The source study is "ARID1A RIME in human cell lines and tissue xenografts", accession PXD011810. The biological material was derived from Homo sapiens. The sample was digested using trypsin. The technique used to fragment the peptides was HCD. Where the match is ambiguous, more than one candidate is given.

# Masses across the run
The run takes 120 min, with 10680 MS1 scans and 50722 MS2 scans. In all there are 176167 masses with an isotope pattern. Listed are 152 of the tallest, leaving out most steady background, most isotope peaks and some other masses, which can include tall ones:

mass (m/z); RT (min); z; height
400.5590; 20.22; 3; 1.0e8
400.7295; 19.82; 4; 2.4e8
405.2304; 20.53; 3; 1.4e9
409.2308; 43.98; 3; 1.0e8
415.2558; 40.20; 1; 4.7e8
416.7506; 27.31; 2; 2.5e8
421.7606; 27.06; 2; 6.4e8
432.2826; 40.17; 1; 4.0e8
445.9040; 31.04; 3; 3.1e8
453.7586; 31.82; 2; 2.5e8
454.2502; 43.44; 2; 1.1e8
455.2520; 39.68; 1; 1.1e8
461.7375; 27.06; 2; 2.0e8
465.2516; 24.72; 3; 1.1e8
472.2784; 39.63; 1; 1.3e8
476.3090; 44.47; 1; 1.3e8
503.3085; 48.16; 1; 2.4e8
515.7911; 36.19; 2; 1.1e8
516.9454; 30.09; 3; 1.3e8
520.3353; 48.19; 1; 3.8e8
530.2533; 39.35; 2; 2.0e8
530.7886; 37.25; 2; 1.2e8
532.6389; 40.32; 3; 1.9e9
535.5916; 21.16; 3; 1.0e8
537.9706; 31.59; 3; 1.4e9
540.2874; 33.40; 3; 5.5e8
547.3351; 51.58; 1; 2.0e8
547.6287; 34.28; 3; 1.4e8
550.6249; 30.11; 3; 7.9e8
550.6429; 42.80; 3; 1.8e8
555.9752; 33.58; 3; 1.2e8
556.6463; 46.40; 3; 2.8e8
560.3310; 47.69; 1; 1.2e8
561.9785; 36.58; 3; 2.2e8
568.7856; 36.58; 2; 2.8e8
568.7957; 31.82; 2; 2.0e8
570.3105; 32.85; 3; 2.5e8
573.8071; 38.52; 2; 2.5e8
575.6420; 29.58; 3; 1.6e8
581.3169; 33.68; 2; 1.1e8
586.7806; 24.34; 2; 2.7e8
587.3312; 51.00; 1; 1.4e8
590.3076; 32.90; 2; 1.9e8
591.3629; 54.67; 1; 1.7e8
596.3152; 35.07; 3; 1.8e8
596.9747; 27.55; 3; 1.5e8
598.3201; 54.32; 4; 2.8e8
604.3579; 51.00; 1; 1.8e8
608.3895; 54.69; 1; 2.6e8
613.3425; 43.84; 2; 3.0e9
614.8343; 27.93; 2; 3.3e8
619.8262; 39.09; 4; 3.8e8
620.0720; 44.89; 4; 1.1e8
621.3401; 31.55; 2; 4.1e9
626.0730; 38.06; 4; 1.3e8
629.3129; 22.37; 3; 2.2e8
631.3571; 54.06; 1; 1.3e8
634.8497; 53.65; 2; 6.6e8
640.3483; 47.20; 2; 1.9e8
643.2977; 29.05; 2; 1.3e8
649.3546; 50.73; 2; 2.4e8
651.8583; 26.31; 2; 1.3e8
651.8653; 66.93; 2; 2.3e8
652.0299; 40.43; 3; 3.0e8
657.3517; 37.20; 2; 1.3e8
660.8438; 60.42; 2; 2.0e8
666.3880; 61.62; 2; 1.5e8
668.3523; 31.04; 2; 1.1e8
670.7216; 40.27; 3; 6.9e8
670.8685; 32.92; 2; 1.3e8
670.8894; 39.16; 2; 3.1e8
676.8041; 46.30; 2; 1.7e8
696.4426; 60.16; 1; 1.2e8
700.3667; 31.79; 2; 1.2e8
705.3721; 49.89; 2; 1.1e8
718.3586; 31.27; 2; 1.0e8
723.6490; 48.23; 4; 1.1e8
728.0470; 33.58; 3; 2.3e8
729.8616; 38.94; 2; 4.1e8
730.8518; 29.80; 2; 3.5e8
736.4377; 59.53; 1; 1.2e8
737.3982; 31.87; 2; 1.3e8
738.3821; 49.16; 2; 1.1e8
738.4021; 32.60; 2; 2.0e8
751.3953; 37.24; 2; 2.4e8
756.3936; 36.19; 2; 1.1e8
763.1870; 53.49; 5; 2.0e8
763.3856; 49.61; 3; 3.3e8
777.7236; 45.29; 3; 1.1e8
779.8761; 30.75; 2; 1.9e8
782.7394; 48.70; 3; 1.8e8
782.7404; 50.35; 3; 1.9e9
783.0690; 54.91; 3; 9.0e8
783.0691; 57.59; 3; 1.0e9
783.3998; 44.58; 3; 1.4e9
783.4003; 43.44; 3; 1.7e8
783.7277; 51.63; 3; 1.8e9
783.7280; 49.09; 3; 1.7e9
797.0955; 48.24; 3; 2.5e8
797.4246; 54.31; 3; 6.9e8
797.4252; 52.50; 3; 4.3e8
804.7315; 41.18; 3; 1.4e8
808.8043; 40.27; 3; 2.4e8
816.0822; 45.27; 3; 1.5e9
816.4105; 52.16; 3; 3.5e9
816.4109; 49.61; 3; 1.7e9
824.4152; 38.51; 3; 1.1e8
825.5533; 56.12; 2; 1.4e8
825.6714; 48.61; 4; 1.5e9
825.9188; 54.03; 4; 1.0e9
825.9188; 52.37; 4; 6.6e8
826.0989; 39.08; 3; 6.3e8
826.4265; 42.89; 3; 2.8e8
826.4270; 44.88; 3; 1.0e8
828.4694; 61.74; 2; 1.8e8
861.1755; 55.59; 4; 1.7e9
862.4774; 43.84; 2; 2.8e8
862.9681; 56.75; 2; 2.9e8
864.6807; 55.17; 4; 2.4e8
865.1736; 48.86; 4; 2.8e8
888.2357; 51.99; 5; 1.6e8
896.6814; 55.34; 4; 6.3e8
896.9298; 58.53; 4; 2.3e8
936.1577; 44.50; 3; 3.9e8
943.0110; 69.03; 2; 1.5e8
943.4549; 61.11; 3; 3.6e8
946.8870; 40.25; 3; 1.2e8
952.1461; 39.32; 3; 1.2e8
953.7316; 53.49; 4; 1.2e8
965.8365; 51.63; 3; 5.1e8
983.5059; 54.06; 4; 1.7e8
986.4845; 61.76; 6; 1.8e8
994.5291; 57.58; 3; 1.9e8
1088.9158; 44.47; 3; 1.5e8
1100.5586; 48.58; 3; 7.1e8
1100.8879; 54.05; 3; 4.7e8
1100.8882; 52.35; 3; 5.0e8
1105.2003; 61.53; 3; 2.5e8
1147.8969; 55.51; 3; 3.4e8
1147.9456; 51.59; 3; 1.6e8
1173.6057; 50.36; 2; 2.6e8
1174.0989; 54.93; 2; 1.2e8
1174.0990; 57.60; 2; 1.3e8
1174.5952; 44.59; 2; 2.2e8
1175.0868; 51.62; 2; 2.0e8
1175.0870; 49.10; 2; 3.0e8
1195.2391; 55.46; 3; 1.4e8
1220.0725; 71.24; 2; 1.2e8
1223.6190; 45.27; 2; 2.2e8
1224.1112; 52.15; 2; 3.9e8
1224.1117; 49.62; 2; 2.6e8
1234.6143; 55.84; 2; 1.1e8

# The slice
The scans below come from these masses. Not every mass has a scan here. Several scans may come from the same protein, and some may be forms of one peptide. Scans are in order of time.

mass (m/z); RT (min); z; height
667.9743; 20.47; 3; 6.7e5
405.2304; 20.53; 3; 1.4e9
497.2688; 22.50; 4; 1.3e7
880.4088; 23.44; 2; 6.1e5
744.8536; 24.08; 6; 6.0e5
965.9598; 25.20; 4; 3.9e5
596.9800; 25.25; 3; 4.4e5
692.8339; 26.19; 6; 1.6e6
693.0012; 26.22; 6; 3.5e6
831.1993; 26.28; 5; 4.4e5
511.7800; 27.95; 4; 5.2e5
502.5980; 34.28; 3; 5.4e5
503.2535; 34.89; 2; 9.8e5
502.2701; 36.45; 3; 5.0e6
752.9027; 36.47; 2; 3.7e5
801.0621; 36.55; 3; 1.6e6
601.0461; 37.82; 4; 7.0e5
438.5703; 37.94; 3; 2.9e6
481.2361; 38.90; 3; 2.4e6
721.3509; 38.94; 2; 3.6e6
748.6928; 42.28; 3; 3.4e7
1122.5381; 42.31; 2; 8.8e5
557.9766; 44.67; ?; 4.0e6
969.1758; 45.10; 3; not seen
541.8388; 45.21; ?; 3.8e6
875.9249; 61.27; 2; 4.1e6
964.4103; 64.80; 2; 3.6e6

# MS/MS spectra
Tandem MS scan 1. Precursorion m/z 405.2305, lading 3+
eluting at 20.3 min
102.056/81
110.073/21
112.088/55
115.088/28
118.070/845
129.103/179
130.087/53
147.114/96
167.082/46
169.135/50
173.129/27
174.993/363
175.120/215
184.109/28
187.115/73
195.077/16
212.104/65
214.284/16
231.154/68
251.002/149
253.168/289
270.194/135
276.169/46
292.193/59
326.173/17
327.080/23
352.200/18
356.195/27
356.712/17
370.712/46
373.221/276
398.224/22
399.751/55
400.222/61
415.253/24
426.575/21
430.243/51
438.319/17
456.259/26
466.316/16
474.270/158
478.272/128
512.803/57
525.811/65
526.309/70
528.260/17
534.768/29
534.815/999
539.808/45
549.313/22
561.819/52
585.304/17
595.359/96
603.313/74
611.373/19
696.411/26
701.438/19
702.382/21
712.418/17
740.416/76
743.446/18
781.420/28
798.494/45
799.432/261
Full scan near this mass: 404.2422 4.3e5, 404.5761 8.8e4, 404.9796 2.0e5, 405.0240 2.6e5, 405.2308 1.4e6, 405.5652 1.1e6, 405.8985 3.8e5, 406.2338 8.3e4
Likeliest peptide: none found

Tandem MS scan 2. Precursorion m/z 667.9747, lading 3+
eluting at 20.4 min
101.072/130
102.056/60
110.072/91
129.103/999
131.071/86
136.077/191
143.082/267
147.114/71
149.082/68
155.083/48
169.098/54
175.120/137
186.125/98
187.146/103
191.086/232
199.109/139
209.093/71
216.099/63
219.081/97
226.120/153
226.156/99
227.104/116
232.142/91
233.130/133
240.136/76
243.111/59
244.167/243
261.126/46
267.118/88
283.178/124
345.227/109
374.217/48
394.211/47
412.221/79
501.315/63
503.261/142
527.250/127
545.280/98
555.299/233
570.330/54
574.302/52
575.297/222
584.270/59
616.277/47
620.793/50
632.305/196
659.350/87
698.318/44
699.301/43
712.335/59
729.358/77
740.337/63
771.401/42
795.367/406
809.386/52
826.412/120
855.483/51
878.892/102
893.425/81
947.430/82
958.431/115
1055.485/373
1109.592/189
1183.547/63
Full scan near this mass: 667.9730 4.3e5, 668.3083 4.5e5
Likeliest peptide: SMTNQEKQPYYEEQAR (0.99)
Protein: Transcription factor SOX-13 (SOX13, Q9UN79)
Fragment matches:
101.072/130 imm(Q)
102.056/60 imm(E)
110.072/91 ?
129.103/999 ?
131.071/86 ?
136.077/191 imm(Y)
143.082/267 ?
147.114/71 ?
149.082/68 ?
155.083/48 ?
169.098/54 ?
175.120/137 y1
186.125/98 ?
187.146/103 ?
191.086/232 a2
199.109/139 ?
209.093/71 ?
216.099/63 ?
219.081/97 b2
226.120/153 ?
226.156/99 ?
227.104/116 ?
232.142/91 ?
233.130/133 ?
240.136/76 ?
243.111/59 ?
244.167/243 ?
261.126/46 ?
267.118/88 ?
283.178/124 ?
345.227/109 ?
374.217/48 y3
394.211/47 ?
412.221/79 ?
501.315/63 ?
503.261/142 y4
527.250/127 ?
545.280/98 ?
555.299/233 ?
570.330/54 ?
574.302/52 ?
575.297/222 ?
584.270/59 ?
616.277/47 ?
620.793/50 ?
632.305/196 y5
659.350/87 ?
698.318/44 ?
699.301/43 ?
712.335/59 y11-NH3++
729.358/77 ?
740.337/63 ?
771.401/42 ?
795.367/406 y6
809.386/52 ?
826.412/120 ?
855.483/51 ?
878.892/102 ?
893.425/81 ?
947.430/82 b8
958.431/115 y7
1055.485/373 y8
1109.592/189 ?
1183.547/63 y9

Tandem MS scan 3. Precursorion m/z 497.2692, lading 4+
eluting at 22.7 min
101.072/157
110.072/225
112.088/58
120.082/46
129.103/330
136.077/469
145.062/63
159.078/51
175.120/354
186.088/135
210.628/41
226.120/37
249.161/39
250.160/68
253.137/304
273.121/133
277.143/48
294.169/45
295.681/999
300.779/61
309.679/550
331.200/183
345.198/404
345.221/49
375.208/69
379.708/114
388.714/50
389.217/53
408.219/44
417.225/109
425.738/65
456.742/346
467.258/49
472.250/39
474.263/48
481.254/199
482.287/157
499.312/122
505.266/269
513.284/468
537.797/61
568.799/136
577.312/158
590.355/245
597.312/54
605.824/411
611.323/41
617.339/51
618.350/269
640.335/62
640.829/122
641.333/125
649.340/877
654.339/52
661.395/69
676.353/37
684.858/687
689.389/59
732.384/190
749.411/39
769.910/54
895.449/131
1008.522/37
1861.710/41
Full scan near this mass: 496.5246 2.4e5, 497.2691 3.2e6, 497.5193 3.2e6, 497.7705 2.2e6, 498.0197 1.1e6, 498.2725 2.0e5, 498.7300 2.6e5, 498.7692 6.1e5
Likeliest peptide: HRGPGLASGQLYSYPARR (0.99)
Protein: Zinc finger protein ubi-d4 (DPF2, Q92785)
Fragment matches:
101.072/157 imm(Q)
110.072/225 imm(H)
112.088/58 imm(R-NH3)
120.082/46 ?
129.103/330 ?
136.077/469 imm(Y)
145.062/63 int. SG
159.078/51 int. AS
175.120/354 y1
186.088/135 int. GQ
210.628/41 ?
226.120/37 ?
249.161/39 ?
250.160/68 y4++
253.137/304 b5++
273.121/133 int. SGQ
277.143/48 b2-NH3
294.169/45 b2
295.681/999 ?
300.779/61 ?
309.679/550 b6++
331.200/183 ?
345.198/404 b7++
345.221/49 ?
375.208/69 y6++
379.708/114 b8-H2O++
388.714/50 b8++
389.217/53 ?
408.219/44 b9-H2O++
417.225/109 b9++
425.738/65 ?
456.742/346 y7++
467.258/49 ?
472.250/39 b10-H2O++
474.263/48 ?
481.254/199 b10++
482.287/157 y4-NH3
499.312/122 y4
505.266/269 b5
513.284/468 y8++
537.797/61 b11++
568.799/136 y9-NH3++
577.312/158 y9++
590.355/245 a6
597.312/54 y10-NH3++
605.824/411 y10++
611.323/41 ?
617.339/51 ?
618.350/269 b6
640.335/62 y11-H2O++
640.829/122 y11-NH3++
641.333/125 y11-NH3++ 13C
649.340/877 y11++
654.339/52 b13-NH3++
661.395/69 a7
676.353/37 ?
684.858/687 y12++
689.389/59 b7
732.384/190 y6-NH3
749.411/39 y6
769.910/54 y14++
895.449/131 y7-NH3
1008.522/37 ?
1861.710/41 ?

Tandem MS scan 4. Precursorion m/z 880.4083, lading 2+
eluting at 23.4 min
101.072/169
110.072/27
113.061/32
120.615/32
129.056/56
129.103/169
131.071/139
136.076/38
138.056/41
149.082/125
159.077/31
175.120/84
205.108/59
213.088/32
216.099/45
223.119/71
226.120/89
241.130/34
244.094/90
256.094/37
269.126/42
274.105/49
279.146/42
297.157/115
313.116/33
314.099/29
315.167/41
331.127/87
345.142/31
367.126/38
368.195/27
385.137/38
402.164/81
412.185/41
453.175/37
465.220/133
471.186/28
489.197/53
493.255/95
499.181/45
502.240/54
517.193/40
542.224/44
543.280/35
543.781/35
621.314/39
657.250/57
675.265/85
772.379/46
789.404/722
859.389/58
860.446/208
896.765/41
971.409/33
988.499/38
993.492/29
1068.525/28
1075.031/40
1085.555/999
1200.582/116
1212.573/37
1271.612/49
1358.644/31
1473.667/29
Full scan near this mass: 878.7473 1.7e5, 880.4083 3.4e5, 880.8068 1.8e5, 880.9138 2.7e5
Likeliest peptide: ASQDSADPQAPAQGNFR (0.99)
Protein: Transcription factor SOX-13 (SOX13, Q9UN79)
Fragment matches:
101.072/169 imm(Q)
110.072/27 ?
113.061/32 ?
120.615/32 ?
129.056/56 ?
129.103/169 ?
131.071/139 ?
136.076/38 ?
138.056/41 ?
149.082/125 ?
159.077/31 b2
175.120/84 y1
205.108/59 ?
213.088/32 int. DP
216.099/45 int. SQ
223.119/71 ?
226.120/89 int. PQ
241.130/34 ?
244.094/90 int. QD
256.094/37 int. DSA-H2O
269.126/42 b3-H2O
274.105/49 int. DSA
279.146/42 ?
297.157/115 int. PQA
313.116/33 int. SQD-H2O
314.099/29 ?
315.167/41 ?
331.127/87 int. SQD
345.142/31 ?
367.126/38 ?
368.195/27 int. QAPA
385.137/38 b4-NH3
402.164/81 b4
412.185/41 int. ADPQ
453.175/37 ?
465.220/133 ?
471.186/28 b5-H2O
489.197/53 b5
493.255/95 y4
499.181/45 ?
502.240/54 ?
517.193/40 ?
542.224/44 b6-H2O
543.280/35 y10++
543.781/35 y10++ 13C
621.314/39 y5
657.250/57 b7-H2O
675.265/85 b7
772.379/46 y7-NH3
789.404/722 y7
859.389/58 ?
860.446/208 y8
896.765/41 ?
971.409/33 b10
988.499/38 y9
993.492/29 ?
1068.525/28 y10-NH3
1075.031/40 ?
1085.555/999 y10
1200.582/116 y11
1212.573/37 ?
1271.612/49 y12
1358.644/31 y13
1473.667/29 y14

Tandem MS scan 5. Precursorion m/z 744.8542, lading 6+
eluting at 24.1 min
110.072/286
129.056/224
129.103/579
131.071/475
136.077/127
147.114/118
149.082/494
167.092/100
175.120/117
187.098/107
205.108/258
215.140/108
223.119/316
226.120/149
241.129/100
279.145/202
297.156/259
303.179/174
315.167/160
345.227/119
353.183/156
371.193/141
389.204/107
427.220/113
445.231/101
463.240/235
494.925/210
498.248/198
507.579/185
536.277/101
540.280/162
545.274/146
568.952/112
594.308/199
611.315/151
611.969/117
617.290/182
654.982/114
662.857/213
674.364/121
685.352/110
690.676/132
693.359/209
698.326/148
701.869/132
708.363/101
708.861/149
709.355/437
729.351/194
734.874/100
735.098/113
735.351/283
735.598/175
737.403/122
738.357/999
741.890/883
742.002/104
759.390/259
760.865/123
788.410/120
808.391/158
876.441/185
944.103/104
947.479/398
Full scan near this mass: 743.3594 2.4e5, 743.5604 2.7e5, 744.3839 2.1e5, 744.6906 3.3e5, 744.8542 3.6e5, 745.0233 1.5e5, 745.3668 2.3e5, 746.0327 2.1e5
Likeliest peptide: NRPGLSYHYAHSHLAEEEGEDKEDSQPPTPVSQRSEEQK at M+2 (0.85); else something else (0.15)
Protein: Zinc finger protein ubi-d4 (DPF2, Q92785)
Fragment matches:
110.072/286 imm(H)
129.056/224 ?
129.103/579 y1-H2O
131.071/475 ?
136.077/127 imm(Y)
147.114/118 y1
149.082/494 ?
167.092/100 ?
175.120/117 ?
187.098/107 ?
205.108/258 ?
215.140/108 ?
223.119/316 ?
226.120/149 ?
241.129/100 ?
279.145/202 ?
297.156/259 int. VSQ-H2O
303.179/174 ?
315.167/160 int. VSQ
345.227/119 ?
353.183/156 ?
371.193/141 ?
389.204/107 ?
427.220/113 ?
445.231/101 ?
463.240/235 b8++
494.925/210 y13+++
498.248/198 ?
507.579/185 b13+++
536.277/101 ?
540.280/162 ?
545.274/146 b14+++
568.952/112 b15+++
594.308/199 y10++
611.315/151 ?
611.969/117 b16+++
617.290/182 ?
654.982/114 b17+++
662.857/213 ?
674.364/121 ?
685.352/110 ?
690.676/132 y18+++
693.359/209 y12++
698.326/148 ?
701.869/132 ?
708.363/101 ?
708.861/149 ?
709.355/437 ?
729.351/194 ?
734.874/100 ?
735.098/113 ?
735.351/283 ?
735.598/175 ?
737.403/122 ?
738.357/999 ?
741.890/883 y13++
742.002/104 ?
759.390/259 ?
760.865/123 b13++
788.410/120 b7
808.391/158 ?
876.441/185 ?
944.103/104 ?
947.479/398 ?

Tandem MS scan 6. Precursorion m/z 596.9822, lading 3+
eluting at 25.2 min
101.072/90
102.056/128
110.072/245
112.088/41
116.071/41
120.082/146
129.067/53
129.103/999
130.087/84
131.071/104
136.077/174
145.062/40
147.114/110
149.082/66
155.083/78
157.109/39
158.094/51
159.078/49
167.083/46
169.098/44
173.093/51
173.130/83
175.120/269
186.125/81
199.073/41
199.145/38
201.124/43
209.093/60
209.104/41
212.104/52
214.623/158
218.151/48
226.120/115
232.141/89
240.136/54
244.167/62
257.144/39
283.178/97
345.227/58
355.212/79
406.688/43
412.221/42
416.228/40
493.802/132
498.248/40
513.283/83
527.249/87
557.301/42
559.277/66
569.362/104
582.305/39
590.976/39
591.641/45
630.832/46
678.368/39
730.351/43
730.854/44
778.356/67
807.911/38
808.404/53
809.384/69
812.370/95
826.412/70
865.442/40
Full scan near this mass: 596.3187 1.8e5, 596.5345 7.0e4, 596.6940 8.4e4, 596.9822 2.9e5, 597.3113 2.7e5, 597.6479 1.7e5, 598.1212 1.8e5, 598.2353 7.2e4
Likeliest peptide: RRDIQQTLTQNMER (0.90)
Protein: Exportin-5 (XPO5, Q9HAV4)
Fragment matches:
101.072/90 imm(Q)
102.056/128 imm(E)
110.072/245 ?
112.088/41 imm(R-NH3)
116.071/41 ?
120.082/146 ?
129.067/53 ?
129.103/999 ?
130.087/84 ?
131.071/104 ?
136.077/174 ?
145.062/40 ?
147.114/110 ?
149.082/66 ?
155.083/78 ?
157.109/39 b2++
158.094/51 y1-NH3
159.078/49 ?
167.083/46 ?
169.098/44 ?
173.093/51 ?
173.130/83 ?
175.120/269 y1
186.125/81 ?
199.073/41 ?
199.145/38 ?
201.124/43 ?
209.093/60 ?
209.104/41 ?
212.104/52 ?
214.623/158 b3++
218.151/48 ?
226.120/115 ?
232.141/89 ?
240.136/54 ?
244.167/62 ?
257.144/39 ?
283.178/97 ?
345.227/58 ?
355.212/79 ?
406.688/43 ?
412.221/42 ?
416.228/40 ?
493.802/132 ?
498.248/40 ?
513.283/83 ?
527.249/87 ?
557.301/42 ?
559.277/66 ?
569.362/104 ?
582.305/39 ?
590.976/39 p-H2O+++
591.641/45 ?
630.832/46 ?
678.368/39 ?
730.351/43 y12-NH3++
730.854/44 y12-NH3++ 13C
778.356/67 y6
807.911/38 b13++
808.404/53 y13-NH3++
809.384/69 ?
812.370/95 ?
826.412/70 ?
865.442/40 ?

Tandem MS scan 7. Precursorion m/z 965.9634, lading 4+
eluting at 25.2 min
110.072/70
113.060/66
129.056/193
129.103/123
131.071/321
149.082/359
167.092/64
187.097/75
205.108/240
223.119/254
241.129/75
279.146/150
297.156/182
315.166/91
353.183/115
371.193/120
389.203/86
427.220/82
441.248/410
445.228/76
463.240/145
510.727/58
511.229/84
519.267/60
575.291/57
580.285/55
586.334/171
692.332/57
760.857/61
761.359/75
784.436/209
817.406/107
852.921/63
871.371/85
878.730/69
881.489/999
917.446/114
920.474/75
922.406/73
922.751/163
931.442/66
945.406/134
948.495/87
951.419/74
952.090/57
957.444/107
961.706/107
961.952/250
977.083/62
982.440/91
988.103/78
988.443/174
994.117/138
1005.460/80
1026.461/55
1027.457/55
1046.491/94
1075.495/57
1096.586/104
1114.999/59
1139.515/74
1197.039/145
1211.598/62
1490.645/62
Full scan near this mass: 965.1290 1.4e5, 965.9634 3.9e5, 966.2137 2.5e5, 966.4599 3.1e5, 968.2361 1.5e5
Likeliest peptide: NRPGLSYHYAHSHLAEEEGEDKEDSQPPTPVSQR (0.90)
Protein: Zinc finger protein ubi-d4 (DPF2, Q92785)
Fragment matches:
110.072/70 imm(H)
113.060/66 ?
129.056/193 ?
129.103/123 ?
131.071/321 ?
149.082/359 ?
167.092/64 ?
187.097/75 y3-NH3++
205.108/240 ?
223.119/254 ?
241.129/75 ?
279.146/150 ?
297.156/182 int. VSQ-H2O
315.166/91 int. VSQ
353.183/115 ?
371.193/120 ?
389.203/86 ?
427.220/82 ?
441.248/410 y8++
445.228/76 ?
463.240/145 b8++
510.727/58 ?
511.229/84 ?
519.267/60 ?
575.291/57 ?
580.285/55 b10++
586.334/171 y5
692.332/57 b12++
760.857/61 b13++
761.359/75 b13++ 13C
784.436/209 y7
817.406/107 b14++
852.921/63 b15++
871.371/85 ?
878.730/69 ?
881.489/999 y8
917.446/114 b16++
920.474/75 ?
922.406/73 b24+++
922.751/163 ?
931.442/66 ?
945.406/134 ?
948.495/87 ?
951.419/74 b25+++
952.090/57 ?
957.444/107 ?
961.706/107 p-NH3++++
961.952/250 p-NH3++++ 13C
977.083/62 ?
982.440/91 ?
988.103/78 ?
988.443/174 ?
994.117/138 b26+++
1005.460/80 y18-H2O++
1026.461/55 b27+++
1027.457/55 ?
1046.491/94 b18++
1075.495/57 ?
1096.586/104 y10
1114.999/59 ?
1139.515/74 b20++
1197.039/145 b21++
1211.598/62 y11
1490.645/62 b26++

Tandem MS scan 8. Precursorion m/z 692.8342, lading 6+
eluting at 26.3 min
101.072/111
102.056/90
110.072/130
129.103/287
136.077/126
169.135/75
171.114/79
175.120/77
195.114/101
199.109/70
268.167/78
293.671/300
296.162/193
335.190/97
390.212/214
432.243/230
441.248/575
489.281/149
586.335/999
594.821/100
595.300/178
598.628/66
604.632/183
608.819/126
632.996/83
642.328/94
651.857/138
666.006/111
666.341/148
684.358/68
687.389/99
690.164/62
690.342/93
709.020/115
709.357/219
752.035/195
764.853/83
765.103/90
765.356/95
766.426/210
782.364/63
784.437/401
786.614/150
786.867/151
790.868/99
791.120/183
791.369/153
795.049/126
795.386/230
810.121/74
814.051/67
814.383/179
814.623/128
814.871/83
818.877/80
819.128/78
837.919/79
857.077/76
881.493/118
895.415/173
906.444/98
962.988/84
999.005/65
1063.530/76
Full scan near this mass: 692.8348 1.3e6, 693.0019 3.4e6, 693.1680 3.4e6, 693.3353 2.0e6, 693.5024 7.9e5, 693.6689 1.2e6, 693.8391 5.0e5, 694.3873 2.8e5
Compared with scan 7, this peptide measures about 291.14 Da heavier. The peaks in common include that scan's y5, y7, y8 and y8++. Shifted by that mass, divided by the ion's charge: scan 7's b8++ to 608.819 (b10++ here), b12++ to 837.919 (b14++ here), b13++ to 906.444 (b15++ here), b14++ to 962.988 (b16++ here).
Likeliest peptide: YKNRPGLSYHYAHSHLAEEEGEDKEDSQPPTPVSQR (0.98)
Protein: Zinc finger protein ubi-d4 (DPF2, Q92785)
Fragment matches:
101.072/111 imm(Q)
102.056/90 imm(E)
110.072/130 imm(H)
129.103/287 ?
136.077/126 imm(Y)
169.135/75 ?
171.114/79 int. GL
175.120/77 y1
195.114/101 int. PP
199.109/70 int. PT
268.167/78 int. PGL
293.671/300 y5++
296.162/193 int. PPT
335.190/97 y6-H2O++
390.212/214 y3
432.243/230 y8-H2O++
441.248/575 y8++
489.281/149 y4
586.335/999 y5
594.821/100 ?
595.300/178 ?
598.628/66 ?
604.632/183 b15+++
608.819/126 b10++
632.996/83 ?
642.328/94 b16+++
651.857/138 ?
666.006/111 b17+++
666.341/148 b17+++ 13C
684.358/68 ?
687.389/99 y6
690.164/62 ?
690.342/93 ?
709.020/115 b18+++
709.357/219 b18+++ 13C
752.035/195 b19+++
764.853/83 ?
765.103/90 ?
765.356/95 ?
766.426/210 y7-H2O
782.364/63 ?
784.437/401 y7
786.614/150 ?
786.867/151 ?
790.868/99 ?
791.120/183 ?
791.369/153 ?
795.049/126 b20+++
795.386/230 b20+++ 13C
810.121/74 ?
814.051/67 b21+++
814.383/179 b21+++ 13C
814.623/128 ?
814.871/83 ?
818.877/80 ?
819.128/78 ?
837.919/79 b14++
857.077/76 b22+++
881.493/118 y8
895.415/173 b23+++
906.444/98 b15++
962.988/84 b16++
999.005/65 ?
1063.530/76 ?

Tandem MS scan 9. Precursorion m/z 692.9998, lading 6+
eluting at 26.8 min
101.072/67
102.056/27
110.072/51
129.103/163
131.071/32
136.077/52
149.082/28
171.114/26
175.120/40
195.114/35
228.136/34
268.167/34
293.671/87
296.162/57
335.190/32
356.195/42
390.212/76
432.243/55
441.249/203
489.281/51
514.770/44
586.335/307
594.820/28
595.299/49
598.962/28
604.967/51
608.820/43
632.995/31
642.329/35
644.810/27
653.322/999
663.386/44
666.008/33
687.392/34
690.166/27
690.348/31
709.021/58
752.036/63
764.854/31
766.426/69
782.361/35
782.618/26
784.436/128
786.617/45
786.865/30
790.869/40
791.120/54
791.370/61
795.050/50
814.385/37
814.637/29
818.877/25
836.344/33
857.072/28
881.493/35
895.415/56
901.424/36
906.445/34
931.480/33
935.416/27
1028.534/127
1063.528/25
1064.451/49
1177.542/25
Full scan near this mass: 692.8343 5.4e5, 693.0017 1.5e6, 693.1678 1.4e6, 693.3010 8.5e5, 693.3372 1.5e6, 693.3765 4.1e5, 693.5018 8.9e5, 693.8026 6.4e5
Likeliest peptide: YKNRPGLSYHYAHSHLAEEEGEDKEDSQPPTPVSQR at M+1 (0.90); else YKNRPGLSYHYAHSHLAEEEGEDKEDSQ[+0.9840]PPTPVSQR (0.10)
Either deamidation, or the instrument picked a heavier isotope.
Protein: Zinc finger protein ubi-d4 (DPF2, Q92785)
Fragment matches for the leading candidate:
101.072/67 imm(Q)
102.056/27 imm(E)
110.072/51 imm(H)
129.103/163 ?
131.071/32 ?
136.077/52 imm(Y)
149.082/28 ?
171.114/26 ?
175.120/40 y1
195.114/35 ?
228.136/34 ?
268.167/34 int. PGL
293.671/87 y5++
296.162/57 int. PPT
335.190/32 y6-H2O++
356.195/42 ?
390.212/76 y3
432.243/55 y8-H2O++
441.249/203 y8++
489.281/51 y4
514.770/44 ?
586.335/307 y5
594.820/28 ?
595.299/49 ?
598.962/28 ?
604.967/51 ?
608.820/43 b10++
632.995/31 ?
642.329/35 b16+++
644.810/27 ?
653.322/999 ?
663.386/44 ?
666.008/33 b17+++
687.392/34 ?
690.166/27 ?
690.348/31 b11++
709.021/58 b18+++
752.036/63 b19+++
764.854/31 ?
766.426/69 y7-H2O
782.361/35 ?
782.618/26 ?
784.436/128 y7
786.617/45 ?
786.865/30 ?
790.869/40 ?
791.120/54 ?
791.370/61 ?
795.050/50 b20+++
814.385/37 ?
814.637/29 ?
818.877/25 ?
836.344/33 ?
857.072/28 b22+++
881.493/35 y8
895.415/56 b23+++
901.424/36 y24+++
906.445/34 b15++
931.480/33 ?
935.416/27 ?
1028.534/127 ?
1063.528/25 ?
1064.451/49 ?
1177.542/25 ?

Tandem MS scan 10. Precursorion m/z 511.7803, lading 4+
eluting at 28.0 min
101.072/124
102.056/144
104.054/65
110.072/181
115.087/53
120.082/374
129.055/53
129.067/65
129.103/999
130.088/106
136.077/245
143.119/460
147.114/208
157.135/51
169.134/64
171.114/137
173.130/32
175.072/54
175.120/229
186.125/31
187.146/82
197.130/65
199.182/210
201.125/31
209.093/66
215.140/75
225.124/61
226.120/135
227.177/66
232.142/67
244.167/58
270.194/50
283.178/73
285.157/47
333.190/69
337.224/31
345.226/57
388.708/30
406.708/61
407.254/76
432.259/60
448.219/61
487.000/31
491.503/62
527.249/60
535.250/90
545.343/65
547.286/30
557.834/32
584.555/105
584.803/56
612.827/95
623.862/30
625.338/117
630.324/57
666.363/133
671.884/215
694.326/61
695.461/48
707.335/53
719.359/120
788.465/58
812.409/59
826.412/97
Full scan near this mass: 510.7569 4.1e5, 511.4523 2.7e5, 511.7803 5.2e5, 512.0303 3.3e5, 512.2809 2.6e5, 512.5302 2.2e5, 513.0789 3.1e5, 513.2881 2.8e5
Likeliest peptide: GLSSDNKPMVNLDKLKER (0.90)
Protein: SAP domain-containing ribonucleoprotein (SARNP, P82979)
Fragment matches:
101.072/124 ?
102.056/144 imm(E)
104.054/65 imm(M)
110.072/181 ?
115.087/53 ?
120.082/374 ?
129.055/53 ?
129.067/65 ?
129.103/999 ?
130.088/106 ?
136.077/245 ?
143.119/460 a2
147.114/208 ?
157.135/51 ?
169.134/64 ?
171.114/137 b2
173.130/32 ?
175.072/54 ?
175.120/229 y1
186.125/31 ?
187.146/82 ?
197.130/65 ?
199.182/210 ?
201.125/31 ?
209.093/66 ?
215.140/75 ?
225.124/61 ?
226.120/135 ?
227.177/66 ?
232.142/67 ?
244.167/58 ?
270.194/50 ?
283.178/73 ?
285.157/47 ?
333.190/69 ?
337.224/31 y5++
345.226/57 ?
388.708/30 ?
406.708/61 ?
407.254/76 ?
432.259/60 y3
448.219/61 ?
487.000/31 ?
491.503/62 ?
527.249/60 ?
535.250/90 ?
545.343/65 y4
547.286/30 ?
557.834/32 y9++
584.555/105 ?
584.803/56 ?
612.827/95 ?
623.862/30 ?
625.338/117 y16+++
630.324/57 ?
666.363/133 ?
671.884/215 y11++
694.326/61 ?
695.461/48 ?
707.335/53 ?
719.359/120 ?
788.465/58 y6
812.409/59 ?
826.412/97 ?

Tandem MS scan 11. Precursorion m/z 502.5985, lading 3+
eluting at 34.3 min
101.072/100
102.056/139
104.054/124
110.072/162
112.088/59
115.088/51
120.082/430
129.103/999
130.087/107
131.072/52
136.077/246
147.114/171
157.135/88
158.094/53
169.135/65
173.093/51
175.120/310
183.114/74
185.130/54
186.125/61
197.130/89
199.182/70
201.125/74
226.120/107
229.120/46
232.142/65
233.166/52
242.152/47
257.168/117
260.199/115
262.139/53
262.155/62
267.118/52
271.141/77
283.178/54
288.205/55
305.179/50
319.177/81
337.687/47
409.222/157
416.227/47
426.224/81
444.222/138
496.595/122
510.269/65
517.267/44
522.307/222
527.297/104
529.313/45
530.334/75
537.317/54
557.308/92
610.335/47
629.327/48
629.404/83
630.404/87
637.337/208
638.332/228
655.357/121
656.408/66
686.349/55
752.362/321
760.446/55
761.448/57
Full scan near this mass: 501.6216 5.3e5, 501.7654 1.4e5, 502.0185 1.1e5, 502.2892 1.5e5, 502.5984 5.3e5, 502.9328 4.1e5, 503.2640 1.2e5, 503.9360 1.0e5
Likeliest peptide: QLREQVN[+0.9840]DLFSR (0.99)
Protein: General transcription factor II-I (GTF2I, P78347) (or a close relative)
Fragment matches:
101.072/100 a1
102.056/139 imm(E)
104.054/124 ?
110.072/162 ?
112.088/59 imm(R-NH3)
115.088/51 ?
120.082/430 imm(F)
129.103/999 ?
130.087/107 ?
131.072/52 ?
136.077/246 ?
147.114/171 ?
157.135/88 ?
158.094/53 y1-NH3
169.135/65 ?
173.093/51 ?
175.120/310 y1
183.114/74 ?
185.130/54 ?
186.125/61 ?
197.130/89 ?
199.182/70 ?
201.125/74 ?
226.120/107 ?
229.120/46 ?
232.142/65 ?
233.166/52 ?
242.152/47 b2
257.168/117 ?
260.199/115 ?
262.139/53 ?
262.155/62 y2
267.118/52 ?
271.141/77 ?
283.178/54 ?
288.205/55 ?
305.179/50 ?
319.177/81 b5-H2O++
337.687/47 ?
409.222/157 y3
416.227/47 ?
426.224/81 y7++
444.222/138 ?
496.595/122 p-H2O+++
510.269/65 b4-NH3
517.267/44 ?
522.307/222 y4
527.297/104 b4
529.313/45 ?
530.334/75 ?
537.317/54 ?
557.308/92 ?
610.335/47 ?
629.327/48 ?
629.404/83 ?
630.404/87 ?
637.337/208 y5
638.332/228 b5-NH3
655.357/121 b5
656.408/66 ?
686.349/55 ?
752.362/321 y6
760.446/55 ?
761.448/57 ?

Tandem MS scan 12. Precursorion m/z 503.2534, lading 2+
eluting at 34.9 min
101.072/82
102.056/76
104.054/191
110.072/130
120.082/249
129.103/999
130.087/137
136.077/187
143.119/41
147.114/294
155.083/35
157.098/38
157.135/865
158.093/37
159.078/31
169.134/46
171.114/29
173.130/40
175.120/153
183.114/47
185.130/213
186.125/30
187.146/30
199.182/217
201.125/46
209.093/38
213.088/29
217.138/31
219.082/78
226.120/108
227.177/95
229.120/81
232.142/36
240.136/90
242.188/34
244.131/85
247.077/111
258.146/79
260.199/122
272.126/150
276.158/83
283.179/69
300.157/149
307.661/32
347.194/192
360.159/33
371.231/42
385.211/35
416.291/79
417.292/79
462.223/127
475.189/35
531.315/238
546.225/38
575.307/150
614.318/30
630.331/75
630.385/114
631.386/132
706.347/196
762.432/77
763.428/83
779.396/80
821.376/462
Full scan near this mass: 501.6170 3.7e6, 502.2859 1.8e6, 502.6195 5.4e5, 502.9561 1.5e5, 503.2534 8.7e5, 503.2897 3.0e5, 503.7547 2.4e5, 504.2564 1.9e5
Likeliest peptide: ALDMLDAEK (0.99)
Protein: Exportin-5 (XPO5, Q9HAV4)
Fragment matches:
101.072/82 ?
102.056/76 imm(E)
104.054/191 imm(M)
110.072/130 ?
120.082/249 ?
129.103/999 y1-H2O
130.087/137 y1-NH3
136.077/187 ?
143.119/41 ?
147.114/294 y1
155.083/35 ?
157.098/38 ?
157.135/865 a2
158.093/37 ?
159.078/31 ?
169.134/46 ?
171.114/29 ?
173.130/40 ?
175.120/153 ?
183.114/47 ?
185.130/213 b2
186.125/30 ?
187.146/30 ?
199.182/217 ?
201.125/46 ?
209.093/38 ?
213.088/29 ?
217.138/31 ?
219.082/78 ?
226.120/108 ?
227.177/95 ?
229.120/81 ?
232.142/36 ?
240.136/90 ?
242.188/34 ?
244.131/85 ?
247.077/111 ?
258.146/79 y2-H2O
260.199/122 ?
272.126/150 ?
276.158/83 y2
283.179/69 ?
300.157/149 b3
307.661/32 ?
347.194/192 y3
360.159/33 int. LDM
371.231/42 ?
385.211/35 ?
416.291/79 ?
417.292/79 ?
462.223/127 y4
475.189/35 int. DMLD
531.315/238 ?
546.225/38 ?
575.307/150 y5
614.318/30 ?
630.331/75 ?
630.385/114 ?
631.386/132 ?
706.347/196 y6
762.432/77 ?
763.428/83 ?
779.396/80 ?
821.376/462 y7

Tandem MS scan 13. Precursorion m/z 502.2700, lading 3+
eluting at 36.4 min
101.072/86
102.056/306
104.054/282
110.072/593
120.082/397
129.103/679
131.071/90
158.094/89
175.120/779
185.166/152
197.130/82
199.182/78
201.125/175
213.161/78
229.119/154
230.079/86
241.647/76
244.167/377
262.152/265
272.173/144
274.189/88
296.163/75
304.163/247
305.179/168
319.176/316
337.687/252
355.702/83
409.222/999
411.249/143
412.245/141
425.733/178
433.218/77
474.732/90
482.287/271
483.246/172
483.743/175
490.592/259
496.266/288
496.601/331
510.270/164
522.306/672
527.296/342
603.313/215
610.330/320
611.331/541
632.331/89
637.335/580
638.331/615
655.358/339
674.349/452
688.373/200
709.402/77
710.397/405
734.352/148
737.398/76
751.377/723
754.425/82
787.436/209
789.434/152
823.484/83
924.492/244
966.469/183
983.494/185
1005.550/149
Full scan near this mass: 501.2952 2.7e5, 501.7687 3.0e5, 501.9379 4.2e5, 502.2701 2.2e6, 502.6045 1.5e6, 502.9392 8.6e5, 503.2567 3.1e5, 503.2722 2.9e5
Against scan 11, the neutral mass is about 0.99 Da lighter. Shared peaks include scan 11's b4, b5, y1, y2, y3, y4 and y5. Moved by the same mass, divided by the ion's charge: scan 11's y6 to 751.377, y7++ to 425.733.
Likeliest peptide: QLREQVNDLFSR (0.99)
Protein: General transcription factor II-I (GTF2I, P78347) (or a close relative)
Fragment matches:
101.072/86 a1
102.056/306 imm(E)
104.054/282 ?
110.072/593 ?
120.082/397 imm(F)
129.103/679 ?
131.071/90 ?
158.094/89 y1-NH3
175.120/779 y1
185.166/152 ?
197.130/82 ?
199.182/78 ?
201.125/175 int. DL-CO
213.161/78 ?
229.119/154 int. DL
230.079/86 int. ND
241.647/76 ?
244.167/377 ?
262.152/265 y2
272.173/144 ?
274.189/88 ?
296.163/75 ?
304.163/247 ?
305.179/168 ?
319.176/316 b5-H2O++
337.687/252 ?
355.702/83 ?
409.222/999 y3
411.249/143 ?
412.245/141 ?
425.733/178 y7++
433.218/77 ?
474.732/90 ?
482.287/271 ?
483.246/172 b8-H2O++
483.743/175 b8-NH3++
490.592/259 ?
496.266/288 p-H2O+++
496.601/331 p-NH3+++
510.270/164 b4-NH3
522.306/672 y4
527.296/342 b4
603.313/215 ?
610.330/320 ?
611.331/541 ?
632.331/89 y10++
637.335/580 y5
638.331/615 b5-NH3
655.358/339 b5
674.349/452 ?
688.373/200 ?
709.402/77 ?
710.397/405 ?
734.352/148 y6-NH3
737.398/76 b6-NH3
751.377/723 y6
754.425/82 b6
787.436/209 ?
789.434/152 ?
823.484/83 ?
924.492/244 ?
966.469/183 b8-NH3
983.494/185 b8
1005.550/149 ?

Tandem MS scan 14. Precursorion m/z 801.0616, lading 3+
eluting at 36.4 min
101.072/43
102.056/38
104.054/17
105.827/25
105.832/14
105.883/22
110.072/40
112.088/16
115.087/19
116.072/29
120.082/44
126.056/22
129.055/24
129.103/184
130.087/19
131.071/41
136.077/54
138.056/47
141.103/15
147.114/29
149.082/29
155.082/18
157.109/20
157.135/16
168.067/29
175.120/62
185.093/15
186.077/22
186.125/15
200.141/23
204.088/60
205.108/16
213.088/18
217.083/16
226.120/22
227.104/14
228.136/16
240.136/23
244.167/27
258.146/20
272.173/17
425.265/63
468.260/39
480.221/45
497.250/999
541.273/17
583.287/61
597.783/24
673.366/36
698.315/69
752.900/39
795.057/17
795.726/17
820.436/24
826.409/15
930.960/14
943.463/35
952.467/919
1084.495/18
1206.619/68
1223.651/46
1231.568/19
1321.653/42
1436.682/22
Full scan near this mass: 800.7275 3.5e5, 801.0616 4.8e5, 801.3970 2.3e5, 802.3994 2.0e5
Likeliest peptide: RGAPDPRVDDDSLGEFPVTNSR at M+1 (0.90)
Protein: Zinc finger protein ubi-d4 (DPF2, Q92785)
Fragment matches:
101.072/43 ?
102.056/38 imm(E)
104.054/17 ?
105.827/25 ?
105.832/14 ?
105.883/22 ?
110.072/40 ?
112.088/16 imm(R-NH3)
115.087/19 ?
116.072/29 ?
120.082/44 imm(F)
126.056/22 ?
129.055/24 ?
129.103/184 ?
130.087/19 ?
131.071/41 ?
136.077/54 ?
138.056/47 ?
141.103/15 ?
147.114/29 ?
149.082/29 ?
155.082/18 ?
157.109/20 y1-H2O
157.135/16 ?
168.067/29 ?
175.120/62 y1
185.093/15 int. PD-CO
186.077/22 ?
186.125/15 ?
200.141/23 ?
204.088/60 ?
205.108/16 ?
213.088/18 int. PD
217.083/16 ?
226.120/22 int. GAP
227.104/14 ?
228.136/16 ?
240.136/23 int. SLG-H2O
244.167/27 ?
258.146/20 int. SLG
272.173/17 ?
425.265/63 ?
468.260/39 int. DPRV
480.221/45 b5-NH3
497.250/999 b5
541.273/17 ?
583.287/61 int. PRVDD
597.783/24 b11++
673.366/36 y6
698.315/69 int. PRVDDD
752.900/39 ?
795.057/17 p-NH3+++
795.726/17 ?
820.436/24 y7
826.409/15 ?
930.960/14 ?
943.463/35 y17-H2O++
952.467/919 y17++
1084.495/18 ?
1206.619/68 y11
1223.651/46 ?
1231.568/19 ?
1321.653/42 y12
1436.682/22 y13

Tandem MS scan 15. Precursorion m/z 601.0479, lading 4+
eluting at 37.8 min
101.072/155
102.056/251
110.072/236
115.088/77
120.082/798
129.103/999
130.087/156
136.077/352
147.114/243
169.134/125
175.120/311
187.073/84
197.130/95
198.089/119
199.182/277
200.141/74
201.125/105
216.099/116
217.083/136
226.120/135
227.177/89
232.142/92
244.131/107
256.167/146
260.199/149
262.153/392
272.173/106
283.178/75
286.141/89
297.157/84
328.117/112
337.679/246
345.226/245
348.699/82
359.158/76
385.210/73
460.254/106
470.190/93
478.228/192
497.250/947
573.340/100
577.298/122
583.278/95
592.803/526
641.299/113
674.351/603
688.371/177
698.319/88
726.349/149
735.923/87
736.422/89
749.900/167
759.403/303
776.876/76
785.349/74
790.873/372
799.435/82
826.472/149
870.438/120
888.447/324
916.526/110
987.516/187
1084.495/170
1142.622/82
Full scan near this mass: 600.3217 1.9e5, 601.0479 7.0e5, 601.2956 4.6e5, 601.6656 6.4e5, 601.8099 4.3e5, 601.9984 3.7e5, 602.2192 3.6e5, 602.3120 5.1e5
Likeliest peptide: RGAPDPRVDDDSLGEFPVTN[+0.9840]SR (0.90)
Protein: Zinc finger protein ubi-d4 (DPF2, Q92785)
Fragment matches:
101.072/155 ?
102.056/251 imm(E)
110.072/236 ?
115.088/77 ?
120.082/798 imm(F)
129.103/999 ?
130.087/156 ?
136.077/352 ?
147.114/243 ?
169.134/125 ?
175.120/311 y1
187.073/84 ?
197.130/95 ?
198.089/119 ?
199.182/277 ?
200.141/74 ?
201.125/105 ?
216.099/116 ?
217.083/136 ?
226.120/135 int. GAP
227.177/89 ?
232.142/92 ?
244.131/107 ?
256.167/146 ?
260.199/149 ?
262.153/392 y2
272.173/106 ?
283.178/75 ?
286.141/89 ?
297.157/84 ?
328.117/112 ?
337.679/246 y6++
345.226/245 ?
348.699/82 ?
359.158/76 ?
385.210/73 ?
460.254/106 ?
470.190/93 ?
478.228/192 y4
497.250/947 b5
573.340/100 ?
577.298/122 y5
583.278/95 ?
592.803/526 ?
641.299/113 b12++
674.351/603 y6
688.371/177 ?
698.319/88 int. PRVDDD
726.349/149 b14++
735.923/87 ?
736.422/89 ?
749.900/167 ?
759.403/303 ?
776.876/76 ?
785.349/74 ?
790.873/372 b15++
799.435/82 ?
826.472/149 ?
870.438/120 ?
888.447/324 ?
916.526/110 ?
987.516/187 ?
1084.495/170 ?
1142.622/82 ?

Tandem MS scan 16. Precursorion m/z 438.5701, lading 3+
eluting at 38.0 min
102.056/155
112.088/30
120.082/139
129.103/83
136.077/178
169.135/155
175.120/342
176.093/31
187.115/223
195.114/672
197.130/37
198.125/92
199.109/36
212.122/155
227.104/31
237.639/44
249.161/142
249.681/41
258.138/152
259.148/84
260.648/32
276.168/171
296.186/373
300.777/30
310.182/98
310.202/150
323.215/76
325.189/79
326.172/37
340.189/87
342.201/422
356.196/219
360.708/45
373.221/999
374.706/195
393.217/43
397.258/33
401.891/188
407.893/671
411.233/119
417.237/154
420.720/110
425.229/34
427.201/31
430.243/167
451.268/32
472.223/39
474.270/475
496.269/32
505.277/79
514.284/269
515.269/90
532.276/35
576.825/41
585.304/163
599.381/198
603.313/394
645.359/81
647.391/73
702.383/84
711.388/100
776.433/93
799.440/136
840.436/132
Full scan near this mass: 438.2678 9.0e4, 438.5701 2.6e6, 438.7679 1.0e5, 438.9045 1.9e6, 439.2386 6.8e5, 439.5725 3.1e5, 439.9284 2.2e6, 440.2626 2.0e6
Likeliest peptide: GVRQAQAEDALR (0.70); else something else (0.30)
Protein: Centromere protein X (CENPX, A8MT69), if the peptide is right
Fragment matches:
102.056/155 imm(E)
112.088/30 imm(R-NH3)
120.082/139 ?
129.103/83 a2
136.077/178 ?
169.135/155 ?
175.120/342 y1
176.093/31 ?
187.115/223 ?
195.114/672 ?
197.130/37 ?
198.125/92 ?
199.109/36 ?
212.122/155 ?
227.104/31 ?
237.639/44 y4++
249.161/142 ?
249.681/41 ?
258.138/152 ?
259.148/84 ?
260.648/32 ?
276.168/171 ?
296.186/373 ?
300.777/30 ?
310.182/98 ?
310.202/150 ?
323.215/76 ?
325.189/79 ?
326.172/37 ?
340.189/87 ?
342.201/422 ?
356.196/219 b7++
360.708/45 ?
373.221/999 ?
374.706/195 ?
393.217/43 ?
397.258/33 ?
401.891/188 ?
407.893/671 ?
411.233/119 ?
417.237/154 ?
420.720/110 b8++
425.229/34 ?
427.201/31 ?
430.243/167 ?
451.268/32 ?
472.223/39 ?
474.270/475 y4
496.269/32 ?
505.277/79 ?
514.284/269 ?
515.269/90 ?
532.276/35 ?
576.825/41 ?
585.304/163 y5-H2O
599.381/198 ?
603.313/394 y5
645.359/81 ?
647.391/73 ?
702.383/84 ?
711.388/100 b7
776.433/93 ?
799.440/136 ?
840.436/132 b8

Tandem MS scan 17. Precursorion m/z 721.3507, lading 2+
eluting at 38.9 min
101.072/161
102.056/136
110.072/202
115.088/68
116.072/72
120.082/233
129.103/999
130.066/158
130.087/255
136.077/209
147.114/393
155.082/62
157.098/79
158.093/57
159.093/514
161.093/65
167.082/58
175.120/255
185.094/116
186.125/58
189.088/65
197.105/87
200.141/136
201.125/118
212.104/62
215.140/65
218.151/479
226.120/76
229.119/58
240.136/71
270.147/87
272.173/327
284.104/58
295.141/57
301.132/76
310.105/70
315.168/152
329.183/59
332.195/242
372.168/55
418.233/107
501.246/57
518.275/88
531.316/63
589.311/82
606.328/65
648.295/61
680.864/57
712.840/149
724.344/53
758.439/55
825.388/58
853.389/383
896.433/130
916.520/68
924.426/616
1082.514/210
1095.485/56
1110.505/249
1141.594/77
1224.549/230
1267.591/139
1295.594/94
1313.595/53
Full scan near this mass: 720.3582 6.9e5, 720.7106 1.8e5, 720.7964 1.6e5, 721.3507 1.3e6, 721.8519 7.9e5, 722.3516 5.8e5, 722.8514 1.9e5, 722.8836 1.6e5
Likeliest peptide: GREFSFEAWNAK (0.99)
Protein: General transcription factor II-I (GTF2I, P78347)
Fragment matches:
101.072/161 ?
102.056/136 imm(E)
110.072/202 ?
115.088/68 ?
116.072/72 ?
120.082/233 imm(F)
129.103/999 y1-H2O
130.066/158 ?
130.087/255 y1-NH3
136.077/209 ?
147.114/393 y1
155.082/62 ?
157.098/79 ?
158.093/57 ?
159.093/514 imm(W)
161.093/65 ?
167.082/58 ?
175.120/255 ?
185.094/116 ?
186.125/58 ?
189.088/65 ?
197.105/87 b2-NH3
200.141/136 y2-H2O
201.125/118 y2-NH3
212.104/62 ?
215.140/65 ?
218.151/479 y2
226.120/76 ?
229.119/58 ?
240.136/71 ?
270.147/87 ?
272.173/327 ?
284.104/58 ?
295.141/57 ?
301.132/76 int. WN
310.105/70 ?
315.168/152 y3-NH3
329.183/59 ?
332.195/242 y3
372.168/55 int. AWN
418.233/107 ?
501.246/57 y4-NH3
518.275/88 y4
531.316/63 ?
589.311/82 y5
606.328/65 ?
648.295/61 b11++
680.864/57 ?
712.840/149 p-NH3++
724.344/53 b6
758.439/55 ?
825.388/58 ?
853.389/383 b7
896.433/130 a8
916.520/68 ?
924.426/616 b8
1082.514/210 a9
1095.485/56 ?
1110.505/249 b9
1141.594/77 ?
1224.549/230 b10
1267.591/139 a11
1295.594/94 b11
1313.595/53 ?

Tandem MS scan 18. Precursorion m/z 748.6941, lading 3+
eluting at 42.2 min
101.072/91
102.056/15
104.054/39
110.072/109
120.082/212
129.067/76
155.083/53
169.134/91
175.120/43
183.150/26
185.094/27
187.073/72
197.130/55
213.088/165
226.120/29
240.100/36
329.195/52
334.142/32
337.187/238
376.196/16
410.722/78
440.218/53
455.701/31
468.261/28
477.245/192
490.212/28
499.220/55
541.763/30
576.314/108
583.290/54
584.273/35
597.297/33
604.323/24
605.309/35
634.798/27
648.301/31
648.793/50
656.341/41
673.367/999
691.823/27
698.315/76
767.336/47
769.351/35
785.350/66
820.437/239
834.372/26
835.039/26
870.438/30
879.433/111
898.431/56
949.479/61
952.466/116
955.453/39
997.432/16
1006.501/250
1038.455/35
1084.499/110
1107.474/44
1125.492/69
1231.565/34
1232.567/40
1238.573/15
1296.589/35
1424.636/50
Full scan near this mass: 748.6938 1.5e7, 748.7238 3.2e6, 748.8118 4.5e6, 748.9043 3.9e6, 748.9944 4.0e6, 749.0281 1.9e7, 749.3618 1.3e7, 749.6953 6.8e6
Likeliest peptide: GAPDPRVDDDSLGEFPVTNSR (0.99)
Protein: Zinc finger protein ubi-d4 (DPF2, Q92785)
Fragment matches:
101.072/91 a2
102.056/15 imm(E)
104.054/39 ?
110.072/109 ?
120.082/212 imm(F)
129.067/76 b2
155.083/53 ?
169.134/91 int. PV-CO
175.120/43 y1
183.150/26 ?
185.094/27 int. PD-CO
187.073/72 int. GE
197.130/55 int. PV
213.088/165 int. PD
226.120/29 b3
240.100/36 ?
329.195/52 ?
334.142/32 int. GEF
337.187/238 y6++
376.196/16 y3
410.722/78 y7++
440.218/53 ?
455.701/31 ?
468.261/28 int. DPRV
477.245/192 y4
490.212/28 ?
499.220/55 ?
541.763/30 ?
576.314/108 y5
583.290/54 int. PRVDD
584.273/35 ?
597.297/33 ?
604.323/24 ?
605.309/35 ?
634.798/27 ?
648.301/31 b13++
648.793/50 ?
656.341/41 y6-NH3
673.367/999 y6
691.823/27 ?
698.315/76 int. PRVDDD
767.336/47 ?
769.351/35 ?
785.350/66 ?
820.437/239 y7
834.372/26 ?
835.039/26 ?
870.438/30 ?
879.433/111 ?
898.431/56 ?
949.479/61 y8
952.466/116 y17++
955.453/39 ?
997.432/16 ?
1006.501/250 y9
1038.455/35 b10
1084.499/110 ?
1107.474/44 b11-H2O
1125.492/69 b11
1231.565/34 ?
1232.567/40 ?
1238.573/15 b12
1296.589/35 ?
1424.636/50 b14

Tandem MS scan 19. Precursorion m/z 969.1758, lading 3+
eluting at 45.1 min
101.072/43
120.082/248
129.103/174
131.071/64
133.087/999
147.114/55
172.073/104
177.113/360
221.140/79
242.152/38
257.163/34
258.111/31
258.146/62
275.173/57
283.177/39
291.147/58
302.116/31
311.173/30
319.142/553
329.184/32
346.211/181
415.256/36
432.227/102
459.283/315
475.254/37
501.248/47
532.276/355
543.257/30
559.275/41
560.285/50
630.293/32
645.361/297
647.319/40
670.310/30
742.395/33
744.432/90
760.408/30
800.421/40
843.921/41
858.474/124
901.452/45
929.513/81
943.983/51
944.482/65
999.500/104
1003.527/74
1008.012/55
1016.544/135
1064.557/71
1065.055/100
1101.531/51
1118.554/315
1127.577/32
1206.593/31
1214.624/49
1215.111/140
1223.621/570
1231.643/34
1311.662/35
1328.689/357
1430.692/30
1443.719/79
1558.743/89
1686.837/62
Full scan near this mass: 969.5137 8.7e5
Likeliest peptide: not identified

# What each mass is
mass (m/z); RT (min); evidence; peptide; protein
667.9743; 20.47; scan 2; SMTNQEKQPYYEEQAR; SOX13
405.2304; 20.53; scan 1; not assigned; -
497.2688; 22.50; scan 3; HRGPGLASGQLYSYPARR; DPF2
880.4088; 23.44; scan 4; ASQDSADPQAPAQGNFR; SOX13
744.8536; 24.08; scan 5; NRPGLSYHYAHSHLAEEEGEDKEDSQPPTPVSQRSEEQK at M+2; DPF2
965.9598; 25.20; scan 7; NRPGLSYHYAHSHLAEEEGEDKEDSQPPTPVSQR; DPF2
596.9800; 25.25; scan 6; RRDIQQTLTQNMER; XPO5
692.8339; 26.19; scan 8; YKNRPGLSYHYAHSHLAEEEGEDKEDSQPPTPVSQR; DPF2
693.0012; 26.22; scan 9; YKNRPGLSYHYAHSHLAEEEGEDKEDSQPPTPVSQR at M+1; DPF2
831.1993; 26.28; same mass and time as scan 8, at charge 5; YKNRPGLSYHYAHSHLAEEEGEDKEDSQPPTPVSQR; DPF2
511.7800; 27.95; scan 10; GLSSDNKPMVNLDKLKER; SARNP
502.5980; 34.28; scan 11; QLREQVN[+0.9840]DLFSR; GTF2I (or a close relative)
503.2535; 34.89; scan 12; ALDMLDAEK; XPO5
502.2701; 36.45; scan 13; QLREQVNDLFSR; GTF2I (or a close relative)
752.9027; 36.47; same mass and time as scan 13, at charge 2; QLREQVNDLFSR; GTF2I (or a close relative)
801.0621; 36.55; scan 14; RGAPDPRVDDDSLGEFPVTNSR at M+1; DPF2
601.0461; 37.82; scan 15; RGAPDPRVDDDSLGEFPVTN[+0.9840]SR; DPF2
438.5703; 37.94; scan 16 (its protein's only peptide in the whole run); GVRQAQAEDALR (uncertain); CENPX, if the peptide is right (rests on one peptide)
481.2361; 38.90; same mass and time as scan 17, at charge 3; GREFSFEAWNAK; GTF2I
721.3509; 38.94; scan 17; GREFSFEAWNAK; GTF2I
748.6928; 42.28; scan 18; GAPDPRVDDDSLGEFPVTNSR; DPF2
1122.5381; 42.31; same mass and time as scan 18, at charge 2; GAPDPRVDDDSLGEFPVTNSR; DPF2
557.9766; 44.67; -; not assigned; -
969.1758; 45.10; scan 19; not assigned; -
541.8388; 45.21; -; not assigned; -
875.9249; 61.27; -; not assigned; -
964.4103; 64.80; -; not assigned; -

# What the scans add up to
- Scans 2 and 4: 2 peptides of Transcription factor SOX-13 (SOX13, Q9UN79). These scans cover residues 54-70 and 464-479 of its 622 residues.
- Scans 3, 5, 7, 8, 9, 14, 15 and 18: 6 peptides of Zinc finger protein ubi-d4 (DPF2, Q92785). These scans cover residues 61-78, 131-152 and 218-258 of its 391 residues.
- Scans 6 and 12: 2 peptides of Exportin-5 (XPO5, Q9HAV4). These scans cover residues 175-188 and 802-810 of its 1204 residues.
- Scans 11, 13 and 17: 2 peptides of General transcription factor II-I (GTF2I, P78347). These scans cover residues 718-729 and 867-878 of its 998 residues. 1 of the peptides could also come from a close relative.